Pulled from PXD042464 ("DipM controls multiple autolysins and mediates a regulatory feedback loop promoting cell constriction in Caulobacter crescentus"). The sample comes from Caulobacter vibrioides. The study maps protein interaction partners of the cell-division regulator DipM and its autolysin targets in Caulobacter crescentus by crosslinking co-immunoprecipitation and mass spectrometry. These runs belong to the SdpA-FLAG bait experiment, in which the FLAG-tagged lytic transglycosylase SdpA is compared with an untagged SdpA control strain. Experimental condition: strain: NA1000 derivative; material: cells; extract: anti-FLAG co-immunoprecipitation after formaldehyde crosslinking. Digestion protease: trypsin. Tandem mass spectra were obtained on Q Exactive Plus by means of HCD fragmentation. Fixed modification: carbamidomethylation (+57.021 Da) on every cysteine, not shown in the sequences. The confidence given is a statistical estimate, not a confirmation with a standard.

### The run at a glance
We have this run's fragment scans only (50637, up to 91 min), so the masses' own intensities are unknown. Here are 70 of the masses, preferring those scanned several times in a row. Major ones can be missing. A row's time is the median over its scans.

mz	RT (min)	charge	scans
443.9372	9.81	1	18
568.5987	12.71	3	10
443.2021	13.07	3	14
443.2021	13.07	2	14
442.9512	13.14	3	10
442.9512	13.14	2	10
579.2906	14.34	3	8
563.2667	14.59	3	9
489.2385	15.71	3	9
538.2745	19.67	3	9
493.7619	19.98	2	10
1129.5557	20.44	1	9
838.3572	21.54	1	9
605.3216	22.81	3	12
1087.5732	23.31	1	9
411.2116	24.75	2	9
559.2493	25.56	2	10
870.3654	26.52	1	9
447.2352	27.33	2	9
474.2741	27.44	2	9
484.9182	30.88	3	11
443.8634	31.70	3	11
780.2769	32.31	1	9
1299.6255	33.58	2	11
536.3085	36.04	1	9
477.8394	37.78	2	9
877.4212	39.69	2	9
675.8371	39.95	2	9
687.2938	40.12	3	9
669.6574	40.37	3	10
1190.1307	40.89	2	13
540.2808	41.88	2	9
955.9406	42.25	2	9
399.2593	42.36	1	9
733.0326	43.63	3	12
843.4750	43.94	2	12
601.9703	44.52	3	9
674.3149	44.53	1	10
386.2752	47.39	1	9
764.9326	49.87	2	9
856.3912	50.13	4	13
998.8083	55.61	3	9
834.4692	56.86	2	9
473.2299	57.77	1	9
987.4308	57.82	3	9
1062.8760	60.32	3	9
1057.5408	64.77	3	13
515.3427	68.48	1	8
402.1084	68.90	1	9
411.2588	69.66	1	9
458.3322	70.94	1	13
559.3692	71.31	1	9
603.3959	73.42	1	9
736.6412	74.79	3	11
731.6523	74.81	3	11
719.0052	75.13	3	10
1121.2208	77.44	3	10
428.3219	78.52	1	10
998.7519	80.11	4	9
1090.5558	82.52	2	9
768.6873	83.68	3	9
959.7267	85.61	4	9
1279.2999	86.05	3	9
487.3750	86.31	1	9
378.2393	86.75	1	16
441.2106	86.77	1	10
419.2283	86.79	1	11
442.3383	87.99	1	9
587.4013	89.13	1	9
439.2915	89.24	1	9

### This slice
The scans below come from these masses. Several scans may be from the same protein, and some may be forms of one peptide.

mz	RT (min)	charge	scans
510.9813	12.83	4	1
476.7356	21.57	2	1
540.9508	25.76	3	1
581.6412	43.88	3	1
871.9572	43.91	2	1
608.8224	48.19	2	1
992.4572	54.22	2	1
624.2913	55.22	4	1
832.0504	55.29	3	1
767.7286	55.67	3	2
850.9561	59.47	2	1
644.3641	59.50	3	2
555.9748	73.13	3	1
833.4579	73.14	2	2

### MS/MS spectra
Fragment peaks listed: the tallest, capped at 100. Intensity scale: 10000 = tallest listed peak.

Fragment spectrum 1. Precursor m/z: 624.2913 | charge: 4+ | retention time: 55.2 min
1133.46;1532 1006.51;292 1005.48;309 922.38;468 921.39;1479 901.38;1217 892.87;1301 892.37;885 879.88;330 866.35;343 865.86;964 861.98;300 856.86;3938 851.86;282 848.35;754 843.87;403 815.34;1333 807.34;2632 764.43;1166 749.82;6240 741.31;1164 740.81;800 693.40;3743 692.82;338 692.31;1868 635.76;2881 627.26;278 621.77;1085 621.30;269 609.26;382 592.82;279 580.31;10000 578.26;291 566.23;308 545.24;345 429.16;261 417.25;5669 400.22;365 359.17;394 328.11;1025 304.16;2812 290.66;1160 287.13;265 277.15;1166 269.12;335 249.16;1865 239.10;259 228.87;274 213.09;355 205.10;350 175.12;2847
Peak identities: y(1) +R 175.12, y(2) +E 304.16, y(3) +L 417.25, y(4) +Y 580.31, y(4) 2+ 290.66, y(5) +L 693.40, y(6) +A 764.43, b(3) +SRD 359.17, b(4) +W 545.24, b(6) +FD 807.34, b(7) +N 921.39, b(9) +PD 1133.46, b(10) 2+ +H 635.76, b(12) 2+ +ID 749.82, b(13) 2+ +M 815.34, b(14) 2+ +T 865.86, b(15) 2+ +A 901.38, y(2)-NH3 287.13, y(3)-NH3 400.22, b(10)-NH3 2+ 627.26, b(12)-H2O 2+ 740.81, b(12)-NH3 2+ 741.31, b(14)-H2O 2+ 856.86, b(15)-H2O 2+ 892.37, b(15)-NH3 2+ 892.87, int. PD 213.09, int. LY-CO 249.16, int. LY 277.15, int. PDHID 578.26
Putative IDs:
#1 SRDWFDNPDHIDMTALYLER: 0.99

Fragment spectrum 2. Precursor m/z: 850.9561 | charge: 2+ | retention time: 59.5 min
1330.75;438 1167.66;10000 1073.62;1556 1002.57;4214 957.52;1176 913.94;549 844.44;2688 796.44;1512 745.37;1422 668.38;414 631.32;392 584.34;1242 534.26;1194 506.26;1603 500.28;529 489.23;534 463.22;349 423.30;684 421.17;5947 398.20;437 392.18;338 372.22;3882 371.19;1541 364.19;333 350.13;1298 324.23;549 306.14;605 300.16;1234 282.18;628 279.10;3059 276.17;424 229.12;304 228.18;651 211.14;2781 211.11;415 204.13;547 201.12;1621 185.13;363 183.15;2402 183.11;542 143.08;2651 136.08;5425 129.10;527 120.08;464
Peak identities: y(2) +GK 204.13, y(4) +PA 372.22, y(5) +Q 500.28, y(7) +NM 745.37, y(8) +V 844.44, y(9) +I 957.52, y(11) +PL 1167.66, y(11) 2+ 584.34, b(2) +AA 143.08, b(3) +Y 306.14, b(4) +D 421.17, b(5) +I 534.26, y(1)-H2O 129.10, a(5) 506.26, int. IP-CO 183.15, int. DI-CO 201.12, int. IP 211.14, int. DI 229.12, int. YD 279.10, int. IPL 324.23, int. AYD 350.13, int. YDI 392.18, int. PLIV 423.30, int. AYDI 463.22, int. YDIP 489.23, int. PLIVNM 668.38, immonium Y 136.08
Putative IDs:
#1 AAYDIPLIVNMQPAGK: 0.99

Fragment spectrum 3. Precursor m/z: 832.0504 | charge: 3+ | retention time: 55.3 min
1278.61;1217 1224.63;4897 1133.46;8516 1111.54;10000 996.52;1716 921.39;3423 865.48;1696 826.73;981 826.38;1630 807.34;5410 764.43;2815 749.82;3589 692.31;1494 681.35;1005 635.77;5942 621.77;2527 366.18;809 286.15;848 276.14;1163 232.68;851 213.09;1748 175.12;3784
The same neutral mass as scan 1, at another charge and at about the same time. The peaks in common include that scan's b(6), b(7), b(9), b(10) 2+, b(12) 2+, y(1) and y(6).
Peak identities: y(1) +R 175.12, y(6) 764.43, y(7) +T 865.48, y(8) +M 996.52, y(9) +D 1111.54, y(10) +I 1224.63, y(11) 2+ +H 681.35, b(5) 692.31, b(6) +D 807.34, b(7) +N 921.39, b(9) +PD 1133.46, b(10) 2+ +H 635.77, b(12) 2+ +ID 749.82, y(2)-H2O 286.15, precursor-NH3 3+ 826.38, int. PD 213.09, int. DHI 366.18
Putative IDs:
#1 SRDWFDNPDHIDMTALYLER: 0.99

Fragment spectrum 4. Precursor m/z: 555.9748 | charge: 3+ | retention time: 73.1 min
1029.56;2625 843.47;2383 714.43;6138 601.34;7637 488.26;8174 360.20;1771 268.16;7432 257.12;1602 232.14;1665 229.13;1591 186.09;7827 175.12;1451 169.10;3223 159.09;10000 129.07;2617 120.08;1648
Peak identities: y(1) +R 175.12, y(2) +G 232.14, y(3) +Q 360.20, y(4) +Q 488.26, y(5) +L 601.34, y(6) +L 714.43, y(7) +E 843.47, b(2) +AG 129.07, b(3) +G 186.09, b(4) +A 257.12, a(4) 229.13, int. AP 169.10, int. PAV 268.16, immonium W 159.09
Putative IDs:
#1 AGGAPAVLWELLQQGR: 0.99

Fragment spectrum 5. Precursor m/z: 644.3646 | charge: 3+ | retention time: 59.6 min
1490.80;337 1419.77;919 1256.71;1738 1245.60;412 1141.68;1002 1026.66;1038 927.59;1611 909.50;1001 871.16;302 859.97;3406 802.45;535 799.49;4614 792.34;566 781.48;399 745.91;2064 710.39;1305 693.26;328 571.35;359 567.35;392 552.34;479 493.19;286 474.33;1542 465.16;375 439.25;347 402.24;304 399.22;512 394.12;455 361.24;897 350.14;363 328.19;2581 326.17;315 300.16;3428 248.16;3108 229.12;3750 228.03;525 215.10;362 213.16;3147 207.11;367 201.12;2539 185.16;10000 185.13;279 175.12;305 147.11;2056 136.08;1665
Peak identities: y(1) +K 147.11, y(2) +T 248.16, y(3) +L 361.24, y(4) +I 474.33, y(7) +PLD 799.49, y(8) +K 927.59, y(9) +V 1026.66, y(10) +D 1141.68, y(10) 2+ 571.35, y(11) +D 1256.71, y(12) +Y 1419.77, y(12) 2+ 710.39, y(13) +A 1490.80, y(13) 2+ 745.91, y(14) 2+ +L 802.45, y(15) 2+ +D 859.97, y(16) 2+ +V 909.50, b(2) +IV 213.16, b(3) +D 328.19, y(7)-H2O 781.48, a(2) 185.16, int. LA 185.13, int. DL-CO 201.12, int. VD 215.10, int. DL 229.12, int. DLA 300.16, int. PLD 326.17, int. AYD 350.14, int. YDD 394.12, int. VDLA 399.22, int. AYDD 465.16, int. PLDIL 552.34, immonium Y 136.08
Putative IDs:
#1 IVDLAYDDVKPLDILTK: 0.99

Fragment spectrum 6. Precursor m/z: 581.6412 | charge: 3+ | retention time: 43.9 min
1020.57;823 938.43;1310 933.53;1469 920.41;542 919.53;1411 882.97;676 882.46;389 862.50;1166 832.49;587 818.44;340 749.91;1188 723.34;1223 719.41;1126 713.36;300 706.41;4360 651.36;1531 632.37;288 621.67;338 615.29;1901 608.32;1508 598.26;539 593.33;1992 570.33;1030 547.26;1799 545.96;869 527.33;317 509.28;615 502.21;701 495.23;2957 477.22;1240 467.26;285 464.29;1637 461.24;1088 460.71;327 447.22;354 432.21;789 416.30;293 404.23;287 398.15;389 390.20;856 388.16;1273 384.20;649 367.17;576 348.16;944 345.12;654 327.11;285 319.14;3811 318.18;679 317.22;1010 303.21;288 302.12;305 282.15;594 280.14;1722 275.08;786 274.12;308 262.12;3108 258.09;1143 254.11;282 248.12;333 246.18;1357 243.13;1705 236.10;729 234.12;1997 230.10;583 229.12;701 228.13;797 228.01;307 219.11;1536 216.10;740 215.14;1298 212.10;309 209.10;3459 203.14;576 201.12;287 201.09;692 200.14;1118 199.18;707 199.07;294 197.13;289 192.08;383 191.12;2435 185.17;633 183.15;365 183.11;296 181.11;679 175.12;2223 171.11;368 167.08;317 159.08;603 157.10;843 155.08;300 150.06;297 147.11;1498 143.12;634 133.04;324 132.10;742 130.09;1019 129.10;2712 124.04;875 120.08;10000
Peak identities: y(1) +K 147.11, y(2) +V 246.18, y(3) +A 317.22, y(4) +F 464.29, y(5) +E 593.33, y(6) +L 706.41, y(8) +GV 862.50, y(9) +G 919.53, y(10) +T 1020.57, b(2) +AH 209.10, b(3) +A 280.14, b(4) +S 367.17, b(5) +Q 495.23, b(5) 2+ 248.12, b(6) +L 608.32, b(7) +D 723.34, b(10) +TGG 938.43, y(1)-H2O 129.10, y(1)-NH3 130.09, b(5)-H2O 477.22, b(9)-H2O 2+ 432.21, b(10)-H2O 2+ 460.71, a(2) 181.11, int. AV-CO 143.12, int. GV 157.10, int. AS 159.08, int. AV 171.11, int. LD-CO 201.12, int. LE-CO 215.14, int. SQ 216.10, int. LD 229.12, int. LE 243.13, int. FAV 318.18, int. LEF 390.20, int. EFAV 447.22, immonium F 120.08
Putative IDs:
#1 AHASQLDTGGVLEFAVK: 0.99
Further peaks fit a co-eluting peptide: FAEIVGAHGFTFIGPKPEHIR, charge 4, m/z 581.56; its peaks: y(1) 175.12, b(2) 219.11, b(3) 348.16, b(4) 461.24, y(5) 651.36, y(8) 933.53

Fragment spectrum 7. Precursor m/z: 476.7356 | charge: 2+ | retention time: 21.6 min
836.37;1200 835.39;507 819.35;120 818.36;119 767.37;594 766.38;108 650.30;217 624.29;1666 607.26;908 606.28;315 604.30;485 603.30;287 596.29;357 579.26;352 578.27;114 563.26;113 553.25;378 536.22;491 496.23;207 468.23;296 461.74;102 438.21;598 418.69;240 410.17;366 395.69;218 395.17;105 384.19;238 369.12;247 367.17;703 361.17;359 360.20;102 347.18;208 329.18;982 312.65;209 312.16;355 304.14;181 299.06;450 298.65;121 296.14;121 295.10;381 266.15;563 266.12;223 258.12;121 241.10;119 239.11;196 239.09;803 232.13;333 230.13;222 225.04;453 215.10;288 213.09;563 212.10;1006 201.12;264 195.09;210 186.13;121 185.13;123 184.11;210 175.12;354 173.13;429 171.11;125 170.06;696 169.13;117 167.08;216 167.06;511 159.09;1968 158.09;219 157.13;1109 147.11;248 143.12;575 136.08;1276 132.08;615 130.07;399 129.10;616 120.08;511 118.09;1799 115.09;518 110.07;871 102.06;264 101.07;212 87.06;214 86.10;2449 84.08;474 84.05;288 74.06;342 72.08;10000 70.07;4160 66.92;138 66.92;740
Peak identities: y(1) +V 118.09, y(2) +N 232.13, y(3) +P 329.18, y(8) 766.38, b(2) +WA 258.12, b(4) +TH 496.23, b(5) +G 553.25, b(6) +A 624.29, b(6) 2+ 312.65, b(7) 2+ +P 361.17, b(8) +N 835.39, y(2)-NH3 215.10, y(3)-NH3 312.16, b(6)-H2O 606.28, b(8)-NH3 818.36, a(2) 230.13, a(4) 468.23, a(6) 596.29, int. PN-CO 184.11, int. HG 195.09, int. PN 212.10, int. TH 239.11, int. HGA 266.12, int. THG 296.14, int. ATHG 367.17, immonium P 70.07, immonium V 72.08, immonium T 74.06, immonium N 87.06, immonium H 110.07, immonium W 159.09
Putative IDs:
#1 WATHGAPNV: 0.99

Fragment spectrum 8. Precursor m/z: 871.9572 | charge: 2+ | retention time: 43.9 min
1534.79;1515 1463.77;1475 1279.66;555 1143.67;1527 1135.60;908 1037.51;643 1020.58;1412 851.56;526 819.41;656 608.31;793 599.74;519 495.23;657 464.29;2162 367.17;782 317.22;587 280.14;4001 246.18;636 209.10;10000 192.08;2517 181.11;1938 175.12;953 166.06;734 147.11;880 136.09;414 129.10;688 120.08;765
The same neutral mass as scan 6, in a different charge state and at about the same time. The peaks in common include scan 6's b(4), b(5), b(6), y(1), y(2), y(3), y(4) and y(10).
Peak identities: y(1) +K 147.11, y(2) +V 246.18, y(3) +A 317.22, y(4) +F 464.29, y(10) 1020.58, y(11) +D 1135.60, y(14) +SQL 1463.77, y(15) +A 1534.79, b(2) +AH 209.10, b(3) +A 280.14, b(4) +S 367.17, b(5) +Q 495.23, b(6) +L 608.31, b(11) 1037.51, y(1)-H2O 129.10, a(2) 181.11, immonium F 120.08
Putative IDs:
#1 AHASQLDTGGVLEFAVK: 0.99

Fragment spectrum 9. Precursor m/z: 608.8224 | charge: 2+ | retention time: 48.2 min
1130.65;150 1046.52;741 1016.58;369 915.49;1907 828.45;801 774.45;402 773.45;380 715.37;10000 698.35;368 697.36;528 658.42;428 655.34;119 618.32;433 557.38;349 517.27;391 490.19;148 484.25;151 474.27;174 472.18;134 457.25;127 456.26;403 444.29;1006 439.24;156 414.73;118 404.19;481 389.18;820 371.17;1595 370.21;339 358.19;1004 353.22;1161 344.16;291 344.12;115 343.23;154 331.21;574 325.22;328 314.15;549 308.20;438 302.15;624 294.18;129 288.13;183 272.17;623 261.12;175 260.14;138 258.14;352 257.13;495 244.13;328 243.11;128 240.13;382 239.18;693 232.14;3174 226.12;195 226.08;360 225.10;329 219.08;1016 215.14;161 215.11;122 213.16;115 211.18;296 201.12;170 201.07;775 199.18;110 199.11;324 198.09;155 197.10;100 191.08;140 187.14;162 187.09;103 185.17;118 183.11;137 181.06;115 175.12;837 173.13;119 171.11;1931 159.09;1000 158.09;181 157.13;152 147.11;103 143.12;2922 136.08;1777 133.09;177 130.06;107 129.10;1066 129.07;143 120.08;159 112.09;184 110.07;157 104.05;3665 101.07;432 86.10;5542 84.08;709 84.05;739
Peak identities: y(1) +R 175.12, y(2) +G 232.14, y(4) +GD 404.19, y(5) +L 517.27, y(6) +T 618.32, y(7) +P 715.37, y(7) 2+ 358.19, y(8) +L 828.45, y(8) 2+ 414.73, y(9) +S 915.49, y(10) +M 1046.52, b(2) +GI 171.11, b(3) +M 302.15, b(4) +S 389.18, y(1)-NH3 158.09, y(2)-NH3 215.11, y(7)-H2O 697.36, y(7)-NH3 698.35, b(4)-H2O 371.17, a(2) 143.12, int. SL-CO 173.13, int. SL-H2O 183.11, int. TL-CO 187.14, int. MS-CO 191.08, int. PT 199.11, int. MS-H2O 201.07, int. SL 201.12, int. TL 215.14, int. MS 219.08, immonium L/I 86.10, immonium M 104.05, immonium R-NH3 112.09
Putative IDs:
#1 GIMSLPTLGDGR: 0.99
Further peaks fit a co-eluting peptide: QNYTWLDKDTLLVGR, charge 3, m/z 607.99; its peaks: b(2) 243.11, y(3) 331.21, y(4) 444.29, y(5) 557.38, y(6) 658.42, y(7) 773.45, y(9) 1016.58

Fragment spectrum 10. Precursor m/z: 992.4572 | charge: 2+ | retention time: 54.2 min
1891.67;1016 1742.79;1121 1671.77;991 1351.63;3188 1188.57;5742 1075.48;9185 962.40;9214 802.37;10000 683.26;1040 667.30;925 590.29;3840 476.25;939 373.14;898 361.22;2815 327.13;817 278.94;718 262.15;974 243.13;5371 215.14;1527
Peak identities: y(2) +SR 262.15, y(3) +V 361.22, y(4) +D 476.25, y(5) +N 590.29, y(7) +PD 802.37, y(8) +C 962.40, y(9) +L 1075.48, y(10) +I 1188.57, y(11) +Y 1351.63, b(2) +IE 243.13, y(11)-H2O 2+ 667.30, a(2) 215.14, int. PDN 327.13, int. EAGD 373.14
Putative IDs:
#1 IEAGDFYILCPDNDVSR: 0.99

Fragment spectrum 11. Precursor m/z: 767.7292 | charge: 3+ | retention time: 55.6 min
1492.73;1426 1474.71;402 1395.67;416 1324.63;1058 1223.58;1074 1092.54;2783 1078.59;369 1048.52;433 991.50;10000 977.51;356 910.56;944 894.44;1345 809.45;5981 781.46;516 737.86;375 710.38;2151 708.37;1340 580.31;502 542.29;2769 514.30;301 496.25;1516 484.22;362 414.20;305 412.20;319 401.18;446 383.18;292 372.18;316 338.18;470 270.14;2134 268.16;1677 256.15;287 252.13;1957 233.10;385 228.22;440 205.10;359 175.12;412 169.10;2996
Peak identities: y(1) +R 175.12, y(2) +Y 338.18, y(4) +EI 580.31, y(5) +Q 708.37, y(6) +W 894.44, y(7) +P 991.50, y(7) 2+ 496.25, y(8) +T 1092.54, y(9) +M 1223.58, y(10) +T 1324.63, y(11) +A 1395.67, y(12) +P 1492.73, b(3) +KQD 372.18, b(5) +GI 542.29, b(7) +PA 710.38, b(8) +V 809.45, b(11) +PAT 1078.59, y(12)-H2O 1474.71, y(12)-H2O 2+ 737.86, a(5) 514.30, a(8) 781.46, int. PA 169.10, int. TM-CO 205.10, int. TM 233.10, int. PAT-H2O 252.13, int. GIP 268.16, int. PAT 270.14, int. PATM 401.18, int. PWQ 412.20, int. QDGI 414.20
Putative IDs:
#1 KQDGIPAVPATMTPWQEIYR: 0.99

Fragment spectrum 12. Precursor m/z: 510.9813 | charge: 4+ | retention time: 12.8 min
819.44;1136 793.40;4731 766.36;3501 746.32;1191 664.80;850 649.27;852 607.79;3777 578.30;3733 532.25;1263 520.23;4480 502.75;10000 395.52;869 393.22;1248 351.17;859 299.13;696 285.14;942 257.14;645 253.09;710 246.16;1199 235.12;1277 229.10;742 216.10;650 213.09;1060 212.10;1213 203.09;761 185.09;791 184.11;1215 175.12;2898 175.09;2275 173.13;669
Peak identities: y(1) +R 175.12, y(4) +GCQ 520.23, y(5) +E 649.27, y(6) +P 746.32, b(2) +HF 285.14, a(2) 257.14
Putative IDs:
#1 HFMEKEIHDQPEGCQR: 0.90

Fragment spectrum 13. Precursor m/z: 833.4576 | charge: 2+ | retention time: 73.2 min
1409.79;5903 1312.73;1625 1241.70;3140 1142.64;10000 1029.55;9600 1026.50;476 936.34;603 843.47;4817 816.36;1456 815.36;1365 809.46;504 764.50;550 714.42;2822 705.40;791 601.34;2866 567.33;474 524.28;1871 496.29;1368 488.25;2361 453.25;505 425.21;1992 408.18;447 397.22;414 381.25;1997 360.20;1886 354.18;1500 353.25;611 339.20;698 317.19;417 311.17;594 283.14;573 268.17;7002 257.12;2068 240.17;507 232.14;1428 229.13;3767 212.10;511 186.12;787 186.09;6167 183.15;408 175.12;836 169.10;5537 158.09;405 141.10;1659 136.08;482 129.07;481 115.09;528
The same neutral mass as scan 4, in a different charge state and at about the same time. Recurring here: scan 4's b(4), y(1), y(2), y(3), y(4), y(5), y(6) and y(7).
Peak identities: y(1) +R 175.12, y(2) +G 232.14, y(3) +Q 360.20, y(4) +Q 488.25, y(5) +L 601.34, y(6) +L 714.42, y(7) +E 843.47, y(8) +W 1029.55, y(9) +L 1142.64, y(10) +V 1241.70, y(11) +A 1312.73, y(12) +P 1409.79, y(12) 2+ 705.40, b(2) +AG 129.07, b(3) +G 186.09, b(4) +A 257.12, b(5) +P 354.18, b(6) +A 425.21, b(7) +V 524.28, a(3) 158.09, a(4) 229.13, a(6) 397.22, a(7) 496.29, int. AP-CO 141.10, int. AP 169.10, int. PAV 268.17, int. GGAP 283.14, int. APAV 339.20, int. PAVL 381.25, int. PAVLW 567.33
Putative IDs:
#1 AGGAPAVLWELLQQGR: 0.99

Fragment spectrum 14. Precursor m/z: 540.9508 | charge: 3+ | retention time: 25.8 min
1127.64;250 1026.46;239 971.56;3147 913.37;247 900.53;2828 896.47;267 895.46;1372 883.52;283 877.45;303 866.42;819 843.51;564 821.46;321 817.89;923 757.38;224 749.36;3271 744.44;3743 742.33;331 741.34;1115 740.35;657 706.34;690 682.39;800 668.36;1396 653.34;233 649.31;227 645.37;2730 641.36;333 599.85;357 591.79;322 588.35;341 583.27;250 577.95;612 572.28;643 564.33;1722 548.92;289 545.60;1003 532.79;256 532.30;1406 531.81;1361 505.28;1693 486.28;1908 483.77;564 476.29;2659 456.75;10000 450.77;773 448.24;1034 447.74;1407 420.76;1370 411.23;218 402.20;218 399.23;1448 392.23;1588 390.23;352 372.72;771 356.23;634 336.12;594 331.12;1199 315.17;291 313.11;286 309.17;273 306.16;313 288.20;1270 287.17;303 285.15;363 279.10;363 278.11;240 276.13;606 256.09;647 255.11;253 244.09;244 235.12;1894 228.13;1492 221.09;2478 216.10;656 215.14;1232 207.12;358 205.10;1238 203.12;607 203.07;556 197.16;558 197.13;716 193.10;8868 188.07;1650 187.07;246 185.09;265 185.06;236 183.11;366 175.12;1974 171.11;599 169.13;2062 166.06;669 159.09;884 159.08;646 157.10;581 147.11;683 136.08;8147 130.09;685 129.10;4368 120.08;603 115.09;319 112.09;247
Peak identities: y(1) +R 175.12, y(5) 588.35, y(6) +G 645.37, y(7) +V 744.44, y(7) 2+ 372.72, y(8) +V 843.51, y(9) +G 900.53, y(9) 2+ 450.77, y(10) +A 971.56, y(10) 2+ 486.28, y(12) 2+ +GV 564.33, y(13) 2+ +A 599.85, b(2) +GY 221.09, b(3) +D 336.12, a(2) 193.10, int. SAG 216.10, int. AGV 228.13, int. GVAG 285.15, int. SAGV 315.17, int. DSAG 331.12, immonium R-NH3 112.09, immonium Y 136.08
Putative IDs:
#1 GYDSAGVAGVVGGKVER: 0.99

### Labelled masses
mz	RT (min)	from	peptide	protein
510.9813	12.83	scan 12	HFMEKEIHDQPEGCQR	glmS
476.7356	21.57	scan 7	WATHGAPNV	glmS
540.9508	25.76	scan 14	GYDSAGVAGVVGGKVER	glmS
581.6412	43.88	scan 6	AHASQLDTGGVLEFAVK	xylD
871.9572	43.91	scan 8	AHASQLDTGGVLEFAVK	xylD
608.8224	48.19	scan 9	GIMSLPTLGDGR	xylD
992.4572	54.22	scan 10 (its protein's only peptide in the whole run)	IEAGDFYILCPDNDVSR	Short chain dehydrogenase (A0A0H3CG21) (rests on one peptide)
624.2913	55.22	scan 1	SRDWFDNPDHIDMTALYLER	xylD
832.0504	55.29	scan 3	SRDWFDNPDHIDMTALYLER	xylD
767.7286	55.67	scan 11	KQDGIPAVPATMTPWQEIYR	xylD
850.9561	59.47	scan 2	AAYDIPLIVNMQPAGK	xylD
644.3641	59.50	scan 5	IVDLAYDDVKPLDILTK	xylD
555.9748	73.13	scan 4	AGGAPAVLWELLQQGR	xylD
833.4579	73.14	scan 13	AGGAPAVLWELLQQGR	xylD

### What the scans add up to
- Scans 1, 2, 3, 4, 5, 6, 8, 9, 11 and 13: 7 peptides of D-xylonate dehydratase (xylD, Q9A9Z2). These scans cover residues 15-34, 249-265, 306-321, 330-345, 481-492 and 546-582 of its 595 residues.
- Scans 7, 12 and 14: 3 peptides of Glutamine--fructose-6-phosphate aminotransferase [isomerizing] (glmS, Q9ABV2). These scans cover residues 28-44, 74-82 and 250-265 of its 606 residues.